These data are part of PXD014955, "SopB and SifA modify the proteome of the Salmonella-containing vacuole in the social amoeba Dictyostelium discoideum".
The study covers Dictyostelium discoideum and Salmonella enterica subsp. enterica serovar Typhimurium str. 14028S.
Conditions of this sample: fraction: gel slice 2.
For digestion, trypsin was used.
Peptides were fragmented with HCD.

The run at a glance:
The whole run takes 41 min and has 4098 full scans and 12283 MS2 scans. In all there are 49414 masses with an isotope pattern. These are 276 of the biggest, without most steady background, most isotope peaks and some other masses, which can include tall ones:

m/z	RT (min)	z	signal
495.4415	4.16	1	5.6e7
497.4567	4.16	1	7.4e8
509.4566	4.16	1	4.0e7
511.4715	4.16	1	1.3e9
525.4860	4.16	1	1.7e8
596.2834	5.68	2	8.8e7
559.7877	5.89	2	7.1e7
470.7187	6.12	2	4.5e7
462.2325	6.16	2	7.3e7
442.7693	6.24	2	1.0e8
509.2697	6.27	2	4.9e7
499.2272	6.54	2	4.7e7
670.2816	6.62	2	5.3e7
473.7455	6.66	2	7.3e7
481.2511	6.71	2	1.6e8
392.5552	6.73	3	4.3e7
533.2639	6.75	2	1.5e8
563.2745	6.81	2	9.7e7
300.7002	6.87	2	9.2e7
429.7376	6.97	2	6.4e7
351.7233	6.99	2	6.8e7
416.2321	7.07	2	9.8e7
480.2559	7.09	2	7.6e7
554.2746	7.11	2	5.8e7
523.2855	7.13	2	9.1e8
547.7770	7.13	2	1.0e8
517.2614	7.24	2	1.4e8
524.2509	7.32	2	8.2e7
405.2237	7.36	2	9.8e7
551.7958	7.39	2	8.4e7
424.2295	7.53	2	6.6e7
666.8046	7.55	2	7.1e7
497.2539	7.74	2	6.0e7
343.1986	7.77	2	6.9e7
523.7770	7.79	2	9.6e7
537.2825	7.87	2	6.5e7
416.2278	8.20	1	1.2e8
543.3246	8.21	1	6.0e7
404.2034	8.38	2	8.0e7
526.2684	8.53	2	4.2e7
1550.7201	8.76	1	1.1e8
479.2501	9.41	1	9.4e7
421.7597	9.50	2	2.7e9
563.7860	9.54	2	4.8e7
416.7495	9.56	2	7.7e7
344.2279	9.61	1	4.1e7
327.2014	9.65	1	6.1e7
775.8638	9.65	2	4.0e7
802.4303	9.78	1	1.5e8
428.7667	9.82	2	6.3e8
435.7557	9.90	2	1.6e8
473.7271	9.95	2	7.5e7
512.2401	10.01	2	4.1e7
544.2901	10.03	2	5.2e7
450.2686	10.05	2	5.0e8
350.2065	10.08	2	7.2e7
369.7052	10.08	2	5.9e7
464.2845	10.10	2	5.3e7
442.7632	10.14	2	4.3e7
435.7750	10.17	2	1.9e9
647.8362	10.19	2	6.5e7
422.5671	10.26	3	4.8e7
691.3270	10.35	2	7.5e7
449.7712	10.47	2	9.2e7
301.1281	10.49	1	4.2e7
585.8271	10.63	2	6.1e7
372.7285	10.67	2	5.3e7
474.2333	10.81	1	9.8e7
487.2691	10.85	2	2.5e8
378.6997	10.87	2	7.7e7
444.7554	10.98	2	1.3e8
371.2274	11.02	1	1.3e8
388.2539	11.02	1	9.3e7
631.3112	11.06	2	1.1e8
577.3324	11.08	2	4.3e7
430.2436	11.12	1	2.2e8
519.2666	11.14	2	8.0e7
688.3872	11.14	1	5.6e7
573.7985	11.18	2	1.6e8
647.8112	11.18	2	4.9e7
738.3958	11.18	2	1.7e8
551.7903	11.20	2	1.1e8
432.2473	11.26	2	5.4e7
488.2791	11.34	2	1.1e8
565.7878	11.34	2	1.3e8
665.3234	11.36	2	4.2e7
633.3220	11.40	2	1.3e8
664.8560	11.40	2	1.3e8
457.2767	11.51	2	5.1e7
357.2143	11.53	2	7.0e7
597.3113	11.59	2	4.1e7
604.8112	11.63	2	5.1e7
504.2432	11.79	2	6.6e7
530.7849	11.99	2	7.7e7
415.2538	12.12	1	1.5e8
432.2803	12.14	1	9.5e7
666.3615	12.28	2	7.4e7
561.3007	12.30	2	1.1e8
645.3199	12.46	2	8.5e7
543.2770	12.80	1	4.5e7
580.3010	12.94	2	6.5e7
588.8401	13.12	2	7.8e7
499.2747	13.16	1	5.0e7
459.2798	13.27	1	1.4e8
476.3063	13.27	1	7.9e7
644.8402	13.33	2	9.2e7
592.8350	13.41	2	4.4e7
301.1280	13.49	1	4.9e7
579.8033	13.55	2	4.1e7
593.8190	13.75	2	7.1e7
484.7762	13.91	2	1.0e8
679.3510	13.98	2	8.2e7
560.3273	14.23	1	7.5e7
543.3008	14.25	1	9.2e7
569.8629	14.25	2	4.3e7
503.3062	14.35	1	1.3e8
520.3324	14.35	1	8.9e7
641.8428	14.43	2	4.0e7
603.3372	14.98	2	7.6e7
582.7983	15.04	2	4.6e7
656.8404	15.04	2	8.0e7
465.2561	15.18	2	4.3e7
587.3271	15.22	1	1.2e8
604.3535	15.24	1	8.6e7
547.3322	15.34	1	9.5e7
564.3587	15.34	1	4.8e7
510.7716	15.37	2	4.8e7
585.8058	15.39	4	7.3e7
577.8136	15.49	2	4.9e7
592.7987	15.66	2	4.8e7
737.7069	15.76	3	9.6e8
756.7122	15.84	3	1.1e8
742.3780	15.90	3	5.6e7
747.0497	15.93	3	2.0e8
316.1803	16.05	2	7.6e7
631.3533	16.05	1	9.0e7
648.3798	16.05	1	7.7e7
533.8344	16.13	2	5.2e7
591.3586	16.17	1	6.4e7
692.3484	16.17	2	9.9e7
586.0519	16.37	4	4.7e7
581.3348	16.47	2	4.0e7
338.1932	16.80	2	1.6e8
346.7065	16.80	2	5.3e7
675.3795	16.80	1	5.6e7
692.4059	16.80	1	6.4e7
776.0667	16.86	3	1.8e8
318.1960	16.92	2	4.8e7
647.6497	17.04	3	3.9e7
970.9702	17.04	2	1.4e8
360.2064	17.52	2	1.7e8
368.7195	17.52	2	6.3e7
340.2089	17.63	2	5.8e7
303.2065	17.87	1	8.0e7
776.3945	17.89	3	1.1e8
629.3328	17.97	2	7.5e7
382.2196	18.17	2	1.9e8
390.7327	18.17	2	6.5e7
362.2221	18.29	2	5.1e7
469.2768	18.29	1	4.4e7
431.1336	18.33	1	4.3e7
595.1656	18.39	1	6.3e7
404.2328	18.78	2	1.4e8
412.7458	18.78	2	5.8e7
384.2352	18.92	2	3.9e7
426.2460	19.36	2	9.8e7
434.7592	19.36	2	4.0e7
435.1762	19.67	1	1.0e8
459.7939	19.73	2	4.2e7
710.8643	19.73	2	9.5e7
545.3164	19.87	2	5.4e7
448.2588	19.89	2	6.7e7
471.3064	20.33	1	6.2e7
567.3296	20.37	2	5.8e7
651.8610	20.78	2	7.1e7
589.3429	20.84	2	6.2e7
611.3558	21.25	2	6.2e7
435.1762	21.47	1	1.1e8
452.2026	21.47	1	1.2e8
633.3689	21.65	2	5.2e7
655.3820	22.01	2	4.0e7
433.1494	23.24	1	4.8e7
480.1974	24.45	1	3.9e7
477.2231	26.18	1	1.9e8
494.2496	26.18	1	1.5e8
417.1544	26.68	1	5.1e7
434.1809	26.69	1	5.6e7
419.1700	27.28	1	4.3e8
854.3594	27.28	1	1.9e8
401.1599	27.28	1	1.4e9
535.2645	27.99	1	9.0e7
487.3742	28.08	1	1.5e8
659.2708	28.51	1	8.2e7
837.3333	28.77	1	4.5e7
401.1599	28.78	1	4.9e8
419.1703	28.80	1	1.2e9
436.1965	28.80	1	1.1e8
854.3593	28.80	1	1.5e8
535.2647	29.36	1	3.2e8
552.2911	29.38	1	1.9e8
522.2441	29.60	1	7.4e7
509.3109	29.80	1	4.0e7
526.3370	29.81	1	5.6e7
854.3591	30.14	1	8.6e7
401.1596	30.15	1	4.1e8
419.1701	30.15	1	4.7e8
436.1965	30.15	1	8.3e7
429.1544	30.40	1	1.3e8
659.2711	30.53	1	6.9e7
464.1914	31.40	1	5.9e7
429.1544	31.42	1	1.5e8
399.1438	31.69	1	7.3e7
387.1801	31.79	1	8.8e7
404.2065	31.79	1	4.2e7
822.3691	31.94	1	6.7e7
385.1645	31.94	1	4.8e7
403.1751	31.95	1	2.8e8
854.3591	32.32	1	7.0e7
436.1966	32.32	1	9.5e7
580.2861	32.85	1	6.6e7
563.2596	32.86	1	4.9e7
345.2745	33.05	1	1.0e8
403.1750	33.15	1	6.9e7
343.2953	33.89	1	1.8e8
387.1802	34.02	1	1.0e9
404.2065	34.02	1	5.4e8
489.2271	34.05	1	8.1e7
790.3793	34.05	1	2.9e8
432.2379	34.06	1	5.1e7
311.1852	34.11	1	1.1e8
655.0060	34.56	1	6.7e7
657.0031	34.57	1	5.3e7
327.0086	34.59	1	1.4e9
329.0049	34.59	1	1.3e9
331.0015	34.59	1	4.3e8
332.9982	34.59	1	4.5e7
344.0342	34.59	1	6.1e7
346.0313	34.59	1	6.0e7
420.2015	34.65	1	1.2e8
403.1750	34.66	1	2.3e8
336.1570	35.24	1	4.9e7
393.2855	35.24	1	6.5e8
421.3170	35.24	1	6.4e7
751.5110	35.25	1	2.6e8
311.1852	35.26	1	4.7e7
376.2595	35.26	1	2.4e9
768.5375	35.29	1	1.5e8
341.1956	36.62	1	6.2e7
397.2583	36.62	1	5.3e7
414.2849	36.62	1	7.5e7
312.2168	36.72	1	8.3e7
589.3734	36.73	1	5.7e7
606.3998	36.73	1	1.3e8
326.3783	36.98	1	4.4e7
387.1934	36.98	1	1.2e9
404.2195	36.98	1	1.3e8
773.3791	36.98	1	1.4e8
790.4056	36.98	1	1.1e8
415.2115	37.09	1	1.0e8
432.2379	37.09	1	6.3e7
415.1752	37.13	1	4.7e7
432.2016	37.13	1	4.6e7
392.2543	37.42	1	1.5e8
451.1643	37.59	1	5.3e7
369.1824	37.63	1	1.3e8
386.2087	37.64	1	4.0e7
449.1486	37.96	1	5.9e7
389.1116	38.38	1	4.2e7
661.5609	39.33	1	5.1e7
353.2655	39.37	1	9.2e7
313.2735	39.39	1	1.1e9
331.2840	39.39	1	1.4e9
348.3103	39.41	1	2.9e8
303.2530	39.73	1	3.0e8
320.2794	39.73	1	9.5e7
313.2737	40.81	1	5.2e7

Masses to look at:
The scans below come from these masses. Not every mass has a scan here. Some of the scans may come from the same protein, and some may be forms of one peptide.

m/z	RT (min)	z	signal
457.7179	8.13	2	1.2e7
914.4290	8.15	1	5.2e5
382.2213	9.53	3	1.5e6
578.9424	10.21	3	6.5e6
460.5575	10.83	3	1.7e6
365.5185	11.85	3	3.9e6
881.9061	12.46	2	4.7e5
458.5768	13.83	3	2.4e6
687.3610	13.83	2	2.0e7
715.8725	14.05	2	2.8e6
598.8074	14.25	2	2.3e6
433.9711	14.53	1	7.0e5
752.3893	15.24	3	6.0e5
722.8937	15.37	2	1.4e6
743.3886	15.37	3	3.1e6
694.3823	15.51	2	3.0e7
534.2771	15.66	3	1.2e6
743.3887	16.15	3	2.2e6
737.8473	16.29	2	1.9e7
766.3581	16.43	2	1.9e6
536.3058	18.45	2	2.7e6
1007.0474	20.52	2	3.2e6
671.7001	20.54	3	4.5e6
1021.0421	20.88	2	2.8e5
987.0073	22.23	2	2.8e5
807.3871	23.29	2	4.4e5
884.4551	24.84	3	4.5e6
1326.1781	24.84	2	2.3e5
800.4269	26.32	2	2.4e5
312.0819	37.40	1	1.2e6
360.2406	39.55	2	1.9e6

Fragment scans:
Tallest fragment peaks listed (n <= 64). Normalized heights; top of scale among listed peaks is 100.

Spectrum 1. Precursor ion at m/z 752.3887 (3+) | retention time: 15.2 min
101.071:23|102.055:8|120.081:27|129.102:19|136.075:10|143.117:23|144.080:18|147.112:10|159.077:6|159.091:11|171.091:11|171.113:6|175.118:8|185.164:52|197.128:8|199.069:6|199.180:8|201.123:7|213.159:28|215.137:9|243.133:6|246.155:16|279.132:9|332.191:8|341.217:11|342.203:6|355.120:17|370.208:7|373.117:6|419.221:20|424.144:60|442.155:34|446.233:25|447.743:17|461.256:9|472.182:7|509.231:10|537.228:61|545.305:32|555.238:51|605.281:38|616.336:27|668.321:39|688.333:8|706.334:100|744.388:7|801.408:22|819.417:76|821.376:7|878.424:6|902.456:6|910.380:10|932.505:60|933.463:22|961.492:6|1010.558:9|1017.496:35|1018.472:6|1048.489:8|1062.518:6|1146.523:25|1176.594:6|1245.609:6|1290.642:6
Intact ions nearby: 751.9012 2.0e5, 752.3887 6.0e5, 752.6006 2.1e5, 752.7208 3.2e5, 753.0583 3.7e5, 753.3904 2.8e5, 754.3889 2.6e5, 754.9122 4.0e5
Interpretation: LVQLQAQSAAVES(fo)TGQAVAEAR (confidence 0.85) / LVQLQAQSAAVEST(fo)GQAVAEAR (confidence 0.05)
Too few site-determining ions to place the modification firmly.
Labelled peaks (first sequence): 175.118 is y1 +R | 246.155 is y2 +A | 446.233 is y4 +AE | 545.305 is y5 +V | 616.336 is y6 +A | 744.388 is y7 +Q | 801.408 is y8 +G | 902.456 is y9 +T | 1017.496 is y10 +S(fo) | 1146.523 is y11 +E | 1245.609 is y12 +V | 213.159 is b2 +LV | 341.217 is b3 +Q | 1010.558 is b10 | 1062.518 is y21-H2O²⁺ | 185.164 is a2 | 370.208 is int(QLQ) | 101.071 is imm. Q | 102.055 is imm. E

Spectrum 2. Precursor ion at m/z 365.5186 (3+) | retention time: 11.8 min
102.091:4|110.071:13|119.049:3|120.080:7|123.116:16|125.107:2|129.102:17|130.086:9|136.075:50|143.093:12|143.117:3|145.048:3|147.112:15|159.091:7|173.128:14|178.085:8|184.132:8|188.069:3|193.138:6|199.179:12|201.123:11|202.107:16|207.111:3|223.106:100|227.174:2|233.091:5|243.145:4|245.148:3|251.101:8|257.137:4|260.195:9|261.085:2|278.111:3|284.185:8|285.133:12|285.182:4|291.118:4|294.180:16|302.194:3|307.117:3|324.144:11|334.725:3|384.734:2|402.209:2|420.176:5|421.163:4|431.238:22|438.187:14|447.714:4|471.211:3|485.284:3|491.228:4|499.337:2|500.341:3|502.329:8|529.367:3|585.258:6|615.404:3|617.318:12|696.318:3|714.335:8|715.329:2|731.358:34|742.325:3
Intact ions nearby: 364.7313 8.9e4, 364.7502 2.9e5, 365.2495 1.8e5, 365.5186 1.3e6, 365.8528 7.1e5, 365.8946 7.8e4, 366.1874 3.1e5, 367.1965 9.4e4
Interpretation: LSYNWHFK (confidence 0.99)
Labelled peaks: 147.112 is y1 +K | 294.180 is y2 +F | 431.238 is y3 +H | 617.318 is y4 +W | 731.358 is y5 +N | 447.714 is y6²⁺ +Y | 491.228 is y7²⁺ +S | 201.123 is b2 +LS | 129.102 is y1-H2O | 130.086 is y1-NH3 | 714.335 is y5-NH3 | 173.128 is a2 | 438.187 is int(NWH) | 471.211 is int(WHF) | 110.071 is imm. H | 120.080 is imm. F | 136.075 is imm. Y | 159.091 is imm. W

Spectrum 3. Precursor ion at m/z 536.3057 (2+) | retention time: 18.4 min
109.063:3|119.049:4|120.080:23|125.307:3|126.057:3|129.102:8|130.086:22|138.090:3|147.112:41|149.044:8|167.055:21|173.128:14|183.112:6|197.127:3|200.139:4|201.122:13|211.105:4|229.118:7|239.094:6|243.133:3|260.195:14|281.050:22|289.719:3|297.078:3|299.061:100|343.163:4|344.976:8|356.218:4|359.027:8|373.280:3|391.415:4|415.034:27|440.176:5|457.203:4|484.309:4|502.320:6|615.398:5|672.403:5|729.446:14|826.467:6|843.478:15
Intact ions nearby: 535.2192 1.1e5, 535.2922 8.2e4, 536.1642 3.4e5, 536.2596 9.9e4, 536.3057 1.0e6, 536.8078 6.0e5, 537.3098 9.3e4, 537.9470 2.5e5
Interpretation: (fo)-SLNNLELIK (confidence 0.70) / S(fo)LNNLELIK (confidence 0.15)
Too few site-determining ions to place the modification firmly.
Labelled peaks (first sequence): 147.112 is y1 +K | 260.195 is y2 +I | 373.280 is y3 +L | 502.320 is y4 +E | 615.398 is y5 +L | 729.446 is y6 +N | 843.478 is y7 +N | 229.118 is b2 +(fo)-SL | 343.163 is b3 +N | 457.203 is b4 +N | 129.102 is y1-H2O | 130.086 is y1-NH3 | 484.309 is y4-H2O | 356.218 is y6-H2O²⁺ | 826.467 is y7-NH3 | 211.105 is b2-H2O | 440.176 is b4-NH3 | 201.122 is a2

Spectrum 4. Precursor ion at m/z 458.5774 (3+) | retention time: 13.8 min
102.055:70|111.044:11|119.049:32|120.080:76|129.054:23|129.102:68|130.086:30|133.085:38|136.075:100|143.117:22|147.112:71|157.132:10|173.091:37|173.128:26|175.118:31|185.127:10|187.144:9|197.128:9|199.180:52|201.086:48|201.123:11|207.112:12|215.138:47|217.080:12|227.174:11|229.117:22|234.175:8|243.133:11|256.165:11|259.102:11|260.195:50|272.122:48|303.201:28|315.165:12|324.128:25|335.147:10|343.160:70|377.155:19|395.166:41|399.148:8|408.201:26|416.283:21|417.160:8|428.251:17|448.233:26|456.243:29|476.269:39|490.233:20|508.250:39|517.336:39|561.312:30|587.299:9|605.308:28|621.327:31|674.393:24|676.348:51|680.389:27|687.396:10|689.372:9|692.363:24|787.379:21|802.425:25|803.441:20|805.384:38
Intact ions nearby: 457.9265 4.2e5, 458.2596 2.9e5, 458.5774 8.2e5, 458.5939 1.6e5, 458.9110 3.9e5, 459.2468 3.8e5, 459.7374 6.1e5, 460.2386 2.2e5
Interpretation: AEAAIIEAESEIK (confidence 0.99)
Labelled peaks: 147.112 is y1 +K | 260.195 is y2 +I | 476.269 is y4 +SE | 605.308 is y5 +E | 676.348 is y6 +A | 805.384 is y7 +E | 201.086 is b2 +AE | 272.122 is b3 +A | 343.160 is b4 +A | 456.243 is b5 +I | 129.102 is y1-H2O | 130.086 is y1-NH3 | 587.299 is y5-H2O | 787.379 is y7-H2O | 173.091 is a2 | 315.165 is a4 | 428.251 is a5 | 256.165 is int(AAI) | 417.160 is int(EAES) | 102.055 is imm. E

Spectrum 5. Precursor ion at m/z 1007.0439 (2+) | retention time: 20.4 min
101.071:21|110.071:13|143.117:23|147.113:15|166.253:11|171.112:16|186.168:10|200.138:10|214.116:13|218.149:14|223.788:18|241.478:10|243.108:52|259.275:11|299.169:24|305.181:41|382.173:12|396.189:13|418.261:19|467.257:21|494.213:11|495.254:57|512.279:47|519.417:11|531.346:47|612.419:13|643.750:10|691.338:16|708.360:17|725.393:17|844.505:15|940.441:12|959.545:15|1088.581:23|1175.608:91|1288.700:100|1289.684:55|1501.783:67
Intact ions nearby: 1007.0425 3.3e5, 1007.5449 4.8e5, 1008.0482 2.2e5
Interpretation: GIQNVNVLSEDEALLLSAK (confidence 0.99)
Labelled peaks: 147.113 is y1 +K | 218.149 is y2 +A | 305.181 is y3 +S | 418.261 is y4 +L | 531.346 is y5 +L | 844.505 is y8 +EAL | 959.545 is y9 +D | 1088.581 is y10 +E | 1175.608 is y11 +S | 1288.700 is y12 +L | 1501.783 is y14 +NV | 171.112 is b2 +GI | 299.169 is b3 +Q | 512.279 is b5 +NV | 725.393 is b7 +NV | 200.138 is y2-H2O | 396.189 is b4-NH3 | 495.254 is b5-NH3 | 708.360 is b7-NH3 | 143.117 is a2 | 214.116 is int(NV) | 243.108 is int(QN) | 101.071 is imm. Q

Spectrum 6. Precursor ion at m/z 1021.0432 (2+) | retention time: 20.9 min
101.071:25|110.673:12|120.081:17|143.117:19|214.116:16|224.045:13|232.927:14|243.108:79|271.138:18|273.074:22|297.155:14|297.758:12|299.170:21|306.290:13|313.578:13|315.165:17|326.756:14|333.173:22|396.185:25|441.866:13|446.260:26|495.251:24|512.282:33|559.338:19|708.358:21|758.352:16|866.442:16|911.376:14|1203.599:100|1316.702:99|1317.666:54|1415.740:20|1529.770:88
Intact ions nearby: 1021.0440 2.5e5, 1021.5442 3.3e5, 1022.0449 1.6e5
Interpretation: GIQNVNVLSEDEALLLS(fo)AK (confidence 0.40)
Labelled peaks: 333.173 is y3 +S(fo)AK | 446.260 is y4 +L | 559.338 is y5 +L | 1203.599 is y11 | 1316.702 is y12 +L | 1415.740 is y13 +V | 1529.770 is y14 +N | 299.170 is b3 +GIQ | 512.282 is b5 +NV | 315.165 is y3-H2O | 396.185 is b4-NH3 | 495.251 is b5-NH3 | 708.358 is b7-NH3 | 143.117 is a2 | 214.116 is int(NV) | 243.108 is int(QN) | 101.071 is imm. Q

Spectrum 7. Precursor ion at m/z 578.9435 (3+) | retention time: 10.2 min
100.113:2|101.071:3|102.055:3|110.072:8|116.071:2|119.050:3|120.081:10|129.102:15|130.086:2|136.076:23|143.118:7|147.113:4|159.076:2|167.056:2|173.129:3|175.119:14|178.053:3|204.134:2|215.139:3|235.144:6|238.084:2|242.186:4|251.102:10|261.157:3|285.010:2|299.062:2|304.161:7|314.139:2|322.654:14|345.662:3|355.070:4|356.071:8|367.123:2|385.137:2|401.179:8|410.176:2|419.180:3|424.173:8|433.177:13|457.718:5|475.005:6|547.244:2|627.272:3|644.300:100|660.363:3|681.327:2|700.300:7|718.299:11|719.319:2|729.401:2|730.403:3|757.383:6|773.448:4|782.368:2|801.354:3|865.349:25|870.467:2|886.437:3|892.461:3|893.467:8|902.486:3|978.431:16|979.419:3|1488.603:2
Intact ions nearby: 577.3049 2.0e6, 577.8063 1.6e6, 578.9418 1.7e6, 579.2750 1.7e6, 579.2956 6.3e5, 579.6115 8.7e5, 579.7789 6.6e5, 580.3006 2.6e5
Interpretation: SVHGSSYM(ox)LLPNEER (confidence 0.90)
Labelled peaks: 175.119 is y1 +R | 304.161 is y2 +E | 547.244 is y4 +NE | 644.300 is y5 +P | 322.654 is y5²⁺ | 757.383 is y6 +L | 870.467 is y7 +L | 865.349 is b8 | 433.177 is b8²⁺ | 978.431 is b9 +L | 627.272 is y5-NH3 | 314.139 is y5-NH3²⁺ | 700.300 is b7-H2O | 801.354 is b8-CH4SO | 424.173 is b8-H2O²⁺ | 251.102 is int(SY) | 102.055 is imm. E | 110.072 is imm. H | 136.076 is imm. Y

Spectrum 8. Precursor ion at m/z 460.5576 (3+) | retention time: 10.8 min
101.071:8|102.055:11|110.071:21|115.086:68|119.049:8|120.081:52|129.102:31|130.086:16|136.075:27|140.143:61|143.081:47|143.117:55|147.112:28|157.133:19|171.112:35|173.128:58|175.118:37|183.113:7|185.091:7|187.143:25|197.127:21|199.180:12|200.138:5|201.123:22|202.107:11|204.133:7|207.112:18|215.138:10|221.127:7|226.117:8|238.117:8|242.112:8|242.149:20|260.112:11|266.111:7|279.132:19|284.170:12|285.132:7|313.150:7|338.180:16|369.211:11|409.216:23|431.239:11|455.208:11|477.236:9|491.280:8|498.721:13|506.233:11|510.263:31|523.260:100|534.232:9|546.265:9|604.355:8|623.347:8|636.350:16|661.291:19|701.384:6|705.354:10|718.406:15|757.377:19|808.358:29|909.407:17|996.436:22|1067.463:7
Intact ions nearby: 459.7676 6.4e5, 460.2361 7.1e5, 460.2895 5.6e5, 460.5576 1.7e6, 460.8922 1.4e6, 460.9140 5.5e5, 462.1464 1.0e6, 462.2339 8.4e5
Interpretation: AAVAASTFDN(deam)FHK (confidence 0.99)
Labelled peaks: 147.112 is y1 +K | 284.170 is y2 +H | 431.239 is y3 +F | 546.265 is y4 +N(deam) | 661.291 is y5 +D | 808.358 is y6 +F | 909.407 is y7 +T | 455.208 is y7²⁺ | 996.436 is y8 +S | 498.721 is y8²⁺ | 143.081 is b2 +AA | 242.149 is b3 +V | 129.102 is y1-H2O | 130.086 is y1-NH3 | 115.086 is a2 | 110.071 is imm. H | 120.081 is imm. F

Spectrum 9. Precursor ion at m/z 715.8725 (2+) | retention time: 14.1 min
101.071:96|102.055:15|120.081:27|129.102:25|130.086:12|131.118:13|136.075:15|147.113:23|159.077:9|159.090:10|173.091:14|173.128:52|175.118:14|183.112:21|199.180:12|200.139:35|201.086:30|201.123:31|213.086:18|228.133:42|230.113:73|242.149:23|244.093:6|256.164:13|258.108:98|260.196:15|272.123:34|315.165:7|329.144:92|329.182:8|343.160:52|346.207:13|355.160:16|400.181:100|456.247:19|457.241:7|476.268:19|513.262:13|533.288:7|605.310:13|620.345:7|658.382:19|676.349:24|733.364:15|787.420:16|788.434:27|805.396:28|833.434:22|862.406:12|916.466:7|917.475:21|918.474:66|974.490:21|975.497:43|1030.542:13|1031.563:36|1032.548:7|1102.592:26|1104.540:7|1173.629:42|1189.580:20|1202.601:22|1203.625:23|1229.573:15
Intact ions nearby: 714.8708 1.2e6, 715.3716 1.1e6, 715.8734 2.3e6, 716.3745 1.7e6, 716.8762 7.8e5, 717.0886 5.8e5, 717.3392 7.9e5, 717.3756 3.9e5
Relative to scan 4, the neutral mass is about 57.02 Da heavier. The peaks in common include scan 4's y1, y2, y4, y5, y6 and y7. Shifted by that mass: scan 4's b2 to 258.108, b3 to 329.144, b4 to 400.181, b5 to 513.262.
Interpretation: (cam)-AEAAIIEAESEIK (confidence 0.50) / AE(cam)AAIIEAESEIK (confidence 0.20)
Too few site-determining ions to place the modification firmly.
Labelled peaks (first sequence): 147.113 is y1 +K | 260.196 is y2 +I | 476.268 is y4 +SE | 605.310 is y5 +E | 676.349 is y6 +A | 805.396 is y7 +E | 918.474 is y8 +I | 1031.563 is y9 +I | 1102.592 is y10 +A | 1173.629 is y11 +A | 258.108 is b2 +(cam)-AE | 329.144 is b3 +A | 400.181 is b4 +A | 513.262 is b5 +I | 129.102 is y1-H2O | 130.086 is y1-NH3 | 101.071 is a1 | 230.113 is a2 | 173.091 is int(EA-CO) | 201.086 is int(EA) | 256.164 is int(AAI) | 272.123 is int(EAA) | 102.055 is imm. E

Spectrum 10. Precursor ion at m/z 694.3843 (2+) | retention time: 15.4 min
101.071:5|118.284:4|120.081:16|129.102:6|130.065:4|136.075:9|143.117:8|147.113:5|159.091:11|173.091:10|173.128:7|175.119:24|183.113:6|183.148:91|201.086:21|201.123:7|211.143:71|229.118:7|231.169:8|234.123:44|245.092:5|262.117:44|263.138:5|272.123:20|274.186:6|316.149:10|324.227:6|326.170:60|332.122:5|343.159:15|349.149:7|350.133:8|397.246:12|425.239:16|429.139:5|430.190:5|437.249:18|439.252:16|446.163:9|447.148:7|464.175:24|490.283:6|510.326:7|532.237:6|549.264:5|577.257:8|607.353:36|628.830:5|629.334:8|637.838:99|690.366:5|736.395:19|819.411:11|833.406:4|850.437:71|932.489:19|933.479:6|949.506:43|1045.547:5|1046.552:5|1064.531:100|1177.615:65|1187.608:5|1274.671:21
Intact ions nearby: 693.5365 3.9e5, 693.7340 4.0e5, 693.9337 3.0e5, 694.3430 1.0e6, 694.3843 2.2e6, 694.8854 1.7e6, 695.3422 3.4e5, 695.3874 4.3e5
Interpretation: IPLDVNEGIYVR (confidence 0.99)
Labelled peaks: 175.119 is y1 +R | 274.186 is y2 +V | 437.249 is y3 +Y | 607.353 is y5 +GI | 736.395 is y6 +E | 850.437 is y7 +N | 949.506 is y8 +V | 1064.531 is y9 +D | 1177.615 is y10 +L | 1274.671 is y11 +P | 637.838 is y11²⁺ | 211.143 is b2 +IP | 324.227 is b3 +L | 439.252 is b4 +D | 833.406 is y7-NH3 | 628.830 is y11-H2O²⁺ | 183.148 is a2 | 201.123 is int(LD-CO) | 229.118 is int(LD) | 263.138 is int(YV) | 326.170 is int(PLD) | 343.159 is int(VNE) | 425.239 is int(PLDV) | 136.075 is imm. Y

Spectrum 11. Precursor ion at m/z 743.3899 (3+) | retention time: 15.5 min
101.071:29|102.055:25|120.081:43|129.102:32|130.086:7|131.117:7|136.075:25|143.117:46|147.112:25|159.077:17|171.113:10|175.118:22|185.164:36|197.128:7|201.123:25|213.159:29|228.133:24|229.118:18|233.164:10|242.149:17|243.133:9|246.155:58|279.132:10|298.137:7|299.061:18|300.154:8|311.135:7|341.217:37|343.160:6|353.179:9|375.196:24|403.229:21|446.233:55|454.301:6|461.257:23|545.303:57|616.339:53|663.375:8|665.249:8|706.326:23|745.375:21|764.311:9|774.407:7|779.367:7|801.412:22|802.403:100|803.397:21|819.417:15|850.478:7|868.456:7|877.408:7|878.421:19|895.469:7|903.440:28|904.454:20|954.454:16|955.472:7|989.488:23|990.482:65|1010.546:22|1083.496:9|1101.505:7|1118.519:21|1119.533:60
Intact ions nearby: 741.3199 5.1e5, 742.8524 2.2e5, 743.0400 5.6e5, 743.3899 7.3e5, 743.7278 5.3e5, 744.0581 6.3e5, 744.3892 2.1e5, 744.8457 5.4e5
Relative to scan 1, the neutral mass is about 27.00 Da lighter. Shared peaks include scan 1's b2, b3, b10, y1, y2, y4, y5 and y6. Shifted by that mass: scan 1's y10 to 990.482, y11 to 1119.533.
Interpretation: LVQLQAQSAAVESTGQ(deam)AVAEAR (confidence 0.99)
Labelled peaks: 175.118 is y1 +R | 246.155 is y2 +A | 375.196 is y3 +E | 446.233 is y4 +A | 545.303 is y5 +V | 616.339 is y6 +A | 745.375 is y7 +Q(deam) | 802.403 is y8 +G | 903.440 is y9 +T | 990.482 is y10 +S | 1119.533 is y11 +E | 213.159 is b2 +LV | 341.217 is b3 +Q | 454.301 is b4 +L | 1010.546 is b10 | 1101.505 is y11-H2O | 779.367 is y16-H2O²⁺ | 850.478 is b8-H2O | 185.164 is a2 | 143.117 is int(AV-CO) | 159.077 is int(SA) | 171.113 is int(AV) | 201.123 is int(VE-CO) | 228.133 is int(VQ) | 229.118 is int(VE) | 242.149 is int(QL) | 300.154 is int(AVE) | 101.071 is imm. Q | 102.055 is imm. E

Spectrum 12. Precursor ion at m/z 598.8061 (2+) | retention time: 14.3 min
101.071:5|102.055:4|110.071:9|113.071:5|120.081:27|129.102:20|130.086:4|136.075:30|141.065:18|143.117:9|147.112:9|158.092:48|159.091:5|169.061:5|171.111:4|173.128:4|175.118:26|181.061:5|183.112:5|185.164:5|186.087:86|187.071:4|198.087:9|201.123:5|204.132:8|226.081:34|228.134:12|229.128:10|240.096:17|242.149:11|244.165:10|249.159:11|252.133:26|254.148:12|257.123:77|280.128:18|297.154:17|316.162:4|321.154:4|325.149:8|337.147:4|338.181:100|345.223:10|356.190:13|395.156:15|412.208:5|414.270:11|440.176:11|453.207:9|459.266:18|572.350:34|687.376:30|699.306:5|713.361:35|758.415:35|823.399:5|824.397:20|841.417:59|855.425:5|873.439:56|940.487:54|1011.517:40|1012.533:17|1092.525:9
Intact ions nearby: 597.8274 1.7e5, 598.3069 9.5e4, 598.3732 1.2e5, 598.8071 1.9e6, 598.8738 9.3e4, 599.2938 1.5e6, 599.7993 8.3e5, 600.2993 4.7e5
Interpretation: NAAVQIFDYR (confidence 0.99)
Labelled peaks: 175.118 is y1 +R | 338.181 is y2 +Y | 453.207 is y3 +D | 713.361 is y5 +IF | 841.417 is y6 +Q | 940.487 is y7 +V | 1011.517 is y8 +A | 186.087 is b2 +NA | 257.123 is b3 +A | 356.190 is b4 +V | 321.154 is y2-NH3 | 823.399 is y6-H2O | 824.397 is y6-NH3 | 412.208 is y6-H2O²⁺ | 169.061 is b2-NH3 | 240.096 is b3-NH3 | 158.092 is a2 | 229.128 is a3 | 143.117 is int(AV-CO) | 171.111 is int(AV) | 228.134 is int(VQ) | 242.149 is int(QI) | 101.071 is imm. Q | 120.081 is imm. F | 136.075 is imm. Y

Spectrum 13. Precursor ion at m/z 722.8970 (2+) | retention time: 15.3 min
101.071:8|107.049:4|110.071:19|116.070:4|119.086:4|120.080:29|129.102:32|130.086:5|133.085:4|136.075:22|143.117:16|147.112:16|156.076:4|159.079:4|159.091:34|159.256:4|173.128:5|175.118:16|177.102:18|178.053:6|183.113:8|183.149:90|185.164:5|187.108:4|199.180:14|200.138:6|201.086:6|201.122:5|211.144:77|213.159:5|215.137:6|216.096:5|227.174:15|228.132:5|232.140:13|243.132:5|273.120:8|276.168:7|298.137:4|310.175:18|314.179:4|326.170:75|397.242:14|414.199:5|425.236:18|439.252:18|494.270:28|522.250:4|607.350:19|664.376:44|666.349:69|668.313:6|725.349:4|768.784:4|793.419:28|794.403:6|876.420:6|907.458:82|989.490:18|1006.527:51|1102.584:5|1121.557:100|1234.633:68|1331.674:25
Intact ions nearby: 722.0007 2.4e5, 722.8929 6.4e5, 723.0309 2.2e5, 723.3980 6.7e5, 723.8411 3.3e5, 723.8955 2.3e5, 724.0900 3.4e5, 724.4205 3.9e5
Interpretation: no confident match

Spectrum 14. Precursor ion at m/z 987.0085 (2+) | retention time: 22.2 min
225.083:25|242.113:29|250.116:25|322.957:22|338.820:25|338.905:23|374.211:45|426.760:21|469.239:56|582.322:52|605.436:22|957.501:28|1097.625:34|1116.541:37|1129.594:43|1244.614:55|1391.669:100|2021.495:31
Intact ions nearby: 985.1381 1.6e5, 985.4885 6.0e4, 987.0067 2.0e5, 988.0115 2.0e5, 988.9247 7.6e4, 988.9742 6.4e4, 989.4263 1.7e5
Interpretation: (cam)-SPLNLFDTANGLIADAQR (confidence 0.35)
Labelled peaks: 374.211 is y3 +AQR | 957.501 is y9 | 1129.594 is y11 +TA | 1244.614 is y12 +D | 1391.669 is y13 +F | 242.113 is b2 +(cam)-SP | 469.239 is b4 +LN | 582.322 is b5 +L

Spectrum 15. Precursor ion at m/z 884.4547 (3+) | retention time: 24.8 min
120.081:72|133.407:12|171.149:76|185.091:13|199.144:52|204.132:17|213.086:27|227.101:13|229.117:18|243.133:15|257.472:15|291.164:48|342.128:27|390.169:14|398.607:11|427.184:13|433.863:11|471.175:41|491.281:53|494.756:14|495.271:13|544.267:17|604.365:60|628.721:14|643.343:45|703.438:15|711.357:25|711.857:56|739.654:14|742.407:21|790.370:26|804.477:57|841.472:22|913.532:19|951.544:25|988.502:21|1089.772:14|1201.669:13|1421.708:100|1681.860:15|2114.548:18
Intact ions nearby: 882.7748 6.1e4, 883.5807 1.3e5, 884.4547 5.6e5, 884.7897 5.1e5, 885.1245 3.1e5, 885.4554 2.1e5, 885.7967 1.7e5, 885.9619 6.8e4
Interpretation: VVFGPELVM(ox)LEPDEEFTVLSLSGK (confidence 0.99)
Labelled peaks: 204.132 is y2 +GK | 291.164 is y3 +S | 491.281 is y5 +SL | 604.365 is y6 +L | 703.438 is y7 +V | 804.477 is y8 +T | 951.544 is y9 +F | 1421.708 is y13 | 711.357 is y13²⁺ | 199.144 is b2 +VV | 742.407 is b7 | 841.472 is b8 +V | 988.502 is b9 +M(ox) | 171.149 is a2 | 185.091 is int(PD-CO) | 213.086 is int(PD) | 227.101 is int(PE) | 243.133 is int(EL) | 342.128 is int(EPD) | 390.169 is int(M(ox)LE) | 120.081 is imm. F

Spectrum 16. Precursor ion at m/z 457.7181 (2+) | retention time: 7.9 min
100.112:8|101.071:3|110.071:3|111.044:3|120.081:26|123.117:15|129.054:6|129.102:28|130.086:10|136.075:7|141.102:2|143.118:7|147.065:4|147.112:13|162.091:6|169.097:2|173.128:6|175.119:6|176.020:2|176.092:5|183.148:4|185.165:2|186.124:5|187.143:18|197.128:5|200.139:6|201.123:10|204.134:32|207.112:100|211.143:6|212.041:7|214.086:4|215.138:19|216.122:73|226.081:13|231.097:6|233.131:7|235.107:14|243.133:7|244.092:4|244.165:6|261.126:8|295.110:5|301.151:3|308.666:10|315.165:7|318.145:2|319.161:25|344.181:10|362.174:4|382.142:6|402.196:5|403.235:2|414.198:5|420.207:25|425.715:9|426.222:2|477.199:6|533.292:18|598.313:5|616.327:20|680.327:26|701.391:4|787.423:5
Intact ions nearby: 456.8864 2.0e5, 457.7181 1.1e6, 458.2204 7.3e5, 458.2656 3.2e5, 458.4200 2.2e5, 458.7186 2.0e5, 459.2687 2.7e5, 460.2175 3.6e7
Interpretation: SFM(ox)ITDGK (confidence 0.99)
Labelled peaks: 147.112 is y1 +K | 204.134 is y2 +G | 319.161 is y3 +D | 420.207 is y4 +T | 533.292 is y5 +I | 680.327 is y6 +M(ox) | 414.198 is y7²⁺ +F | 235.107 is b2 +SF | 382.142 is b3 +M(ox) | 129.102 is y1-H2O | 130.086 is y1-NH3 | 186.124 is y2-H2O | 301.151 is y3-H2O | 402.196 is y4-H2O | 616.327 is y6-CH4SO | 318.145 is b3-CH4SO | 207.112 is a2 | 425.715 is parent-CH4SO²⁺ | 187.143 is int(IT-CO) | 197.128 is int(IT-H2O) | 215.138 is int(IT) | 233.131 is int(M(ox)I-CO) | 261.126 is int(M(ox)I) | 295.110 is int(FM(ox)) | 362.174 is int(M(ox)IT) | 477.199 is int(M(ox)ITD) | 120.081 is imm. F

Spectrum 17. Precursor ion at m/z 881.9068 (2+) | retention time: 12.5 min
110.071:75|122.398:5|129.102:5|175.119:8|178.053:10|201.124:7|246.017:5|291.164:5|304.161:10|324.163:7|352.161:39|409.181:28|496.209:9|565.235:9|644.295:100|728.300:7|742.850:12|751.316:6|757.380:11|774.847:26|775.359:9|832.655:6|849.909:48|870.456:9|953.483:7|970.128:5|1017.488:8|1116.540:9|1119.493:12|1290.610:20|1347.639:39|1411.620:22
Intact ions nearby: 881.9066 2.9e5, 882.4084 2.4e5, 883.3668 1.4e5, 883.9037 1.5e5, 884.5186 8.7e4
Relative to scan 7, this peptide measures about 27.99 Da heavier. Recurring here: that scan's y1, y2, y5, y6 and y7.
Interpretation: (fo)-SVHGSSYM(ox)LLPNEER (confidence 0.75) / S(fo)VHGSSYM(ox)LLPNEER (confidence 0.10)
Too few site-determining ions to place the modification firmly.
Labelled peaks (first sequence): 175.119 is y1 +R | 304.161 is y2 +E | 644.295 is y5 +PNE | 757.380 is y6 +L | 870.456 is y7 +L | 1017.488 is y8 +M(ox) | 1411.620 is y12 | 774.847 is y13²⁺ +H | 352.161 is b3 +(fo)-SVH | 409.181 is b4 +G | 496.209 is b5 +S | 1119.493 is b10 | 1347.639 is y12-CH4SO | 742.850 is y13-CH4SO²⁺ | 565.235 is b6-H2O | 728.300 is b7-H2O | 324.163 is a3 | 110.071 is imm. H

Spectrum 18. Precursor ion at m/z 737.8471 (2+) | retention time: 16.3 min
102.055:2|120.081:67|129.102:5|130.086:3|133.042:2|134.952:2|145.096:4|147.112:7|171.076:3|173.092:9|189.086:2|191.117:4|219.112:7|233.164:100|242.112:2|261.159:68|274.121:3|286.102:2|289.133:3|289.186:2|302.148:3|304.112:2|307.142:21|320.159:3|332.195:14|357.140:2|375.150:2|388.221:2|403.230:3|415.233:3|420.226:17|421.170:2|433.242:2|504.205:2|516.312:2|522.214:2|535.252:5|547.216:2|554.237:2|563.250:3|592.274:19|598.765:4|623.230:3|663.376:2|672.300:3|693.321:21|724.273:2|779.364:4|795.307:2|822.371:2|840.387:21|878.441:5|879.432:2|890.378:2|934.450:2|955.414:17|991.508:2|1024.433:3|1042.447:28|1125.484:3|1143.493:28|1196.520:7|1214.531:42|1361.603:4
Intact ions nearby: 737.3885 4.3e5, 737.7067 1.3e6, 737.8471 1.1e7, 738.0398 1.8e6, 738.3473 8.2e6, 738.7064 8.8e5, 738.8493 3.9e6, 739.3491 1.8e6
Interpretation: LFATSDFTGDLC(cam)K (confidence 0.99)
Labelled peaks: 147.112 is y1 +K | 307.142 is y2 +C(cam) | 420.226 is y3 +L | 535.252 is y4 +D | 592.274 is y5 +G | 693.321 is y6 +T | 840.387 is y7 +F | 955.414 is y8 +D | 1042.447 is y9 +S | 1143.493 is y10 +T | 1214.531 is y11 +A | 1361.603 is y12 +F | 261.159 is b2 +LF | 332.195 is b3 +A | 433.242 is b4 +T | 129.102 is y1-H2O | 130.086 is y1-NH3 | 289.133 is y2-H2O | 822.371 is y7-H2O | 1024.433 is y9-H2O | 1125.484 is y10-H2O | 563.250 is y10-H2O²⁺ | 1196.520 is y11-H2O | 598.765 is y11-H2O²⁺ | 672.300 is y12-H2O²⁺ | 415.233 is b4-H2O | 233.164 is a2 | 145.096 is int(AT-CO) | 171.076 is int(TS-H2O) | 173.092 is int(AT) | 189.086 is int(TS) | 191.117 is int(FA-CO) | 219.112 is int(FA) | 274.121 is int(LC(cam)) | 286.102 is int(TSD-H2O) | 302.148 is int(FAT-H2O) | 304.112 is int(TSD) | 320.159 is int(FAT) | 375.150 is int(ATSD) | 421.170 is int(DFTG) | 120.081 is imm. F | 133.042 is imm. C(cam)

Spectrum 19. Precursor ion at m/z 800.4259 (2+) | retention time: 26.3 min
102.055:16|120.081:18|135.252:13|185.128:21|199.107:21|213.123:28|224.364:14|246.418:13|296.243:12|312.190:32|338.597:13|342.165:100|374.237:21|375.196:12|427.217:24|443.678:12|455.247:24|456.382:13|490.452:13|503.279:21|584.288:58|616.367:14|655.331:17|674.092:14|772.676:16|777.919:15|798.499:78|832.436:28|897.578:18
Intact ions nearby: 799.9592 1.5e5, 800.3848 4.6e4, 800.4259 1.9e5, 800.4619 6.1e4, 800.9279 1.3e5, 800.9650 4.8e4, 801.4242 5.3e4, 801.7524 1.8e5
Interpretation: (fo)-AIEIEALSEIENLK (confidence 0.90)
Labelled peaks: 374.237 is y3 +NLK | 503.279 is y4 +E | 616.367 is y5 +I | 832.436 is y7 +SE | 213.123 is b2 +(fo)-AI | 342.165 is b3 +E | 455.247 is b4 +I | 584.288 is b5 +E | 655.331 is b6 +A | 185.128 is a2 | 102.055 is imm. E

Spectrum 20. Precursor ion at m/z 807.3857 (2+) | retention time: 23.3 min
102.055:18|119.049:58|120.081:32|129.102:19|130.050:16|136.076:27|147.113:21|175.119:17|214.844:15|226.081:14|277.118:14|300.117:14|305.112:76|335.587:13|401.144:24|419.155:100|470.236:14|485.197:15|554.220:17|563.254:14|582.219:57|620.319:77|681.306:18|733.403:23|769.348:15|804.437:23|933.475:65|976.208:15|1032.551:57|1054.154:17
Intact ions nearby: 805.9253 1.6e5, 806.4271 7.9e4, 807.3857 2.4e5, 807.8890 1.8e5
Interpretation: (fo)-FENYVEALGSDTIK (confidence 0.85)
Labelled peaks: 147.113 is y1 +K | 620.319 is y6 | 733.403 is y7 +L | 804.437 is y8 +A | 933.475 is y9 +E | 1032.551 is y10 +V | 305.112 is b2 +(fo)-FE | 419.155 is b3 +N | 582.219 is b4 +Y | 129.102 is y1-H2O | 401.144 is b3-H2O | 277.118 is a2 | 554.220 is a4 | 102.055 is imm. E | 120.081 is imm. F | 136.076 is imm. Y

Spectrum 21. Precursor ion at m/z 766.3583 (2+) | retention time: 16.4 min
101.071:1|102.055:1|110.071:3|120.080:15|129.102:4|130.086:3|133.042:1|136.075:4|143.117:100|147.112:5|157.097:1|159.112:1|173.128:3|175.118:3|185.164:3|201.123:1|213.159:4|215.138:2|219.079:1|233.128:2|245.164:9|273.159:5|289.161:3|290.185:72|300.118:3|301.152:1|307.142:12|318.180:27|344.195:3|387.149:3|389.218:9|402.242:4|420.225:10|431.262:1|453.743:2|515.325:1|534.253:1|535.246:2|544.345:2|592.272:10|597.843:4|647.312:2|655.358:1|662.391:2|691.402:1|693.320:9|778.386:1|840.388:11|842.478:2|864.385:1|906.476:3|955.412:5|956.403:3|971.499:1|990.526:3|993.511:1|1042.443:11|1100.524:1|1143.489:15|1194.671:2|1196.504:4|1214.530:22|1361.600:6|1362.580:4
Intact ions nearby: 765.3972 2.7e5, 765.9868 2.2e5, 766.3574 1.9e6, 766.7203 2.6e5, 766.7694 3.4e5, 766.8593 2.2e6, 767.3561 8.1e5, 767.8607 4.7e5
Compared with scan 18, the neutral mass is about 57.02 Da heavier. The peaks in common include scan 18's y5, y6, y7, y8, y9, y10, y11 and y12. Shifted by that mass: scan 18's b2 to 318.180, b3 to 389.218.
Interpretation: (cam)-LFATSDFTGDLC(cam)K (confidence 0.80)
Labelled peaks: 147.112 is y1 +K | 307.142 is y2 +C(cam) | 420.225 is y3 +L | 535.246 is y4 +D | 592.272 is y5 +G | 693.320 is y6 +T | 840.388 is y7 +F | 955.412 is y8 +D | 1042.443 is y9 +S | 1143.489 is y10 +T | 1214.530 is y11 +A | 1361.600 is y12 +F | 318.180 is b2 +(cam)-LF | 389.218 is b3 +A | 129.102 is y1-H2O | 130.086 is y1-NH3 | 143.117 is a1 | 290.185 is a2 | 120.080 is imm. F | 133.042 is imm. C(cam)

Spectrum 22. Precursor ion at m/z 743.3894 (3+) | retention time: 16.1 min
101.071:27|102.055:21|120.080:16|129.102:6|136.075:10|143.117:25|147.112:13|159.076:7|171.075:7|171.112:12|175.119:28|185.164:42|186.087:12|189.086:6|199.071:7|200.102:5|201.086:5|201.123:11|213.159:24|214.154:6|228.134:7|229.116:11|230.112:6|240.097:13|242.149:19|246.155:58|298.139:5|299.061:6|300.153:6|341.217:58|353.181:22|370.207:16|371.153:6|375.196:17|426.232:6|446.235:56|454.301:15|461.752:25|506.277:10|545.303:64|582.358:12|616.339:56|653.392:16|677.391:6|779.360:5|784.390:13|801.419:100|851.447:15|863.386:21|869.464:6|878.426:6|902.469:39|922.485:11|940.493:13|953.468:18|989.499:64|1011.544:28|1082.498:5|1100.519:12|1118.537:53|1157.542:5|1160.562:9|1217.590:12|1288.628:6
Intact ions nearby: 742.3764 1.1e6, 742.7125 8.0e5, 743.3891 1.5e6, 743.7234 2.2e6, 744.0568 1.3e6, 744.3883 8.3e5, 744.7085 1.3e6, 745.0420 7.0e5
Same precursor as scan 11. A modification may sit on another residue here, which would move the fragments between the two sites. Shared peaks include scan 11's b3, b4, y1, y2, y3, y4, y5 and y6.
Interpretation: LVQLQAQ(deam)SAAVESTGQAVAEAR (confidence 0.95)
Labelled peaks: 175.119 is y1 +R | 246.155 is y2 +A | 375.196 is y3 +E | 446.235 is y4 +A | 545.303 is y5 +V | 616.339 is y6 +A | 801.419 is y8 +GQ | 902.469 is y9 +T | 989.499 is y10 +S | 1118.537 is y11 +E | 213.159 is b2 +LV | 341.217 is b3 +Q | 454.301 is b4 +L | 582.358 is b5 +Q | 653.392 is b6 +A | 869.464 is b8 +Q(deam)S | 1011.544 is b10 +AA | 784.390 is y8-NH3 | 1100.519 is y11-H2O | 185.164 is a2 | 143.117 is int(AV-CO) | 159.076 is int(SA) | 171.075 is int(ST-H2O) | 171.112 is int(AV) | 186.087 is int(GQ) | 189.086 is int(ST) | 200.102 is int(QA) | 201.086 is int(AQ(deam)) | 201.123 is int(VE-CO) | 214.154 is int(QL-CO) | 228.134 is int(VQ) | 229.116 is int(VE) | 230.112 is int(SAA) | 242.149 is int(QL) | 300.153 is int(AVE) | 370.207 is int(QLQ) | 101.071 is imm. Q | 102.055 is imm. E

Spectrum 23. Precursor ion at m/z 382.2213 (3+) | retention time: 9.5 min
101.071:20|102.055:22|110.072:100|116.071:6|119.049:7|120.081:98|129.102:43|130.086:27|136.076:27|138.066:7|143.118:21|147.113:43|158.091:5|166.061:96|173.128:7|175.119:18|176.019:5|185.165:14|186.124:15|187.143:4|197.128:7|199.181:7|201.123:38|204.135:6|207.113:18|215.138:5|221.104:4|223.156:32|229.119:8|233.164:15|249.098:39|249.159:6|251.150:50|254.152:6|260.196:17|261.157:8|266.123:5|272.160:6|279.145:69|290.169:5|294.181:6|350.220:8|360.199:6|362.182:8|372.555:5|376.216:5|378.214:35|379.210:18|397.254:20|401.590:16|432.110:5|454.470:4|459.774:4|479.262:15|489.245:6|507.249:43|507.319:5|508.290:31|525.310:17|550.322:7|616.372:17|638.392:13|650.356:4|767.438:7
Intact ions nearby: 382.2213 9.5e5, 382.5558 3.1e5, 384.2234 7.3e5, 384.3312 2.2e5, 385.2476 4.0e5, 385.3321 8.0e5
Interpretation: (fo)-HIVEIQHIK (confidence 0.85)
Labelled peaks: 147.113 is y1 +K | 260.196 is y2 +I | 397.254 is y3 +H | 525.310 is y4 +Q | 638.392 is y5 +I | 767.438 is y6 +E | 166.061 is b1 +(fo)-H | 279.145 is b2 +I | 378.214 is b3 +V | 507.249 is b4 +E | 129.102 is y1-H2O | 130.086 is y1-NH3 | 508.290 is y4-NH3 | 360.199 is b3-H2O | 489.245 is b4-H2O | 138.066 is a1 | 251.150 is a2 | 350.220 is a3 | 479.262 is a4 | 376.216 is parent-H2O³⁺ | 201.123 is int(VE-CO) | 229.119 is int(VE) | 266.123 is int(QH) | 379.210 is int(IQH) | 101.071 is imm. Q | 102.055 is imm. E | 110.072 is imm. H

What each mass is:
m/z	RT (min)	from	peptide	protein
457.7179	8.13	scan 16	SFM(ox)ITDGK	mvpB (or a close relative)
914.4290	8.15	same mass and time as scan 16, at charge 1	SFM(ox)ITDGK	mvpB (or a close relative)
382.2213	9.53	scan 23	(fo)-HIVEIQHIK	mvpB
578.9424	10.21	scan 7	SVHGSSYM(ox)LLPNEER	mvpB
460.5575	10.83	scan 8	AAVAASTFDN(deam)FHK	mvpB
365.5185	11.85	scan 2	LSYNWHFK	mvpB
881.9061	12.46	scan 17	(fo)-SVHGSSYM(ox)LLPNEER (site uncertain)	mvpB
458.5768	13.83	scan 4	AEAAIIEAESEIK	mvpB
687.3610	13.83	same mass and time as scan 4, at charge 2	AEAAIIEAESEIK	mvpB
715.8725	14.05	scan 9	(cam)-AEAAIIEAESEIK (uncertain)	mvpB, if the peptide is right
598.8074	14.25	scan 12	NAAVQIFDYR	mvpB
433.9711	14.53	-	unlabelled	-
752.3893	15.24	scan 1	LVQLQAQSAAVES(fo)TGQAVAEAR (site uncertain)	mvpB
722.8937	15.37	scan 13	unlabelled	-
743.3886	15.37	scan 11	LVQLQAQSAAVESTGQ(deam)AVAEAR	mvpB
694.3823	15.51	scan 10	IPLDVNEGIYVR	mvpB
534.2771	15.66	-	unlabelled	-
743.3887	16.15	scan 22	LVQLQAQ(deam)SAAVESTGQAVAEAR	mvpB
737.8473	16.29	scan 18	LFATSDFTGDLC(cam)K	mvpB
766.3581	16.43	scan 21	(cam)-LFATSDFTGDLC(cam)K (uncertain)	mvpB, if the peptide is right
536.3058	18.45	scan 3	(fo)-SLNNLELIK (site uncertain)	mvpB
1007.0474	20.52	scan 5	GIQNVNVLSEDEALLLSAK	mvpB
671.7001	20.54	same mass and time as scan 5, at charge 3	GIQNVNVLSEDEALLLSAK	mvpB
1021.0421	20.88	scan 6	GIQNVNVLSEDEALLLS(fo)AK (only a guess)	mvpB, if the peptide is right
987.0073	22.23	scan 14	(cam)-SPLNLFDTANGLIADAQR (only a guess)	mvpB, if the peptide is right
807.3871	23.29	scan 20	(fo)-FENYVEALGSDTIK	mvpB
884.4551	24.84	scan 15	VVFGPELVM(ox)LEPDEEFTVLSLSGK	mvpB
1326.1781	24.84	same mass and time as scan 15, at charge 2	VVFGPELVM(ox)LEPDEEFTVLSLSGK	mvpB
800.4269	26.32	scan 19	(fo)-AIEIEALSEIENLK	mvpB
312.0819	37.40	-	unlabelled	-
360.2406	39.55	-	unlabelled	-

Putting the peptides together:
- Scans 1, 2, 3, 4, 5, 7, 8, 10, 11, 12, 15, 16, 17, 18, 19, 20, 22 and 23: 15 peptides of Major vault protein beta (mvpB, P54659). These scans cover residues 328-346, 389-400, 409-423, 466-475, 481-504, 542-549, 558-570, 578-590, 692-713, 716-728, 736-749, 752-769, 781-794 and 815-822 of its 846 residues. 1 of the peptides could also come from a close relative. Scans 6, 9, 14 and 21 may belong here too.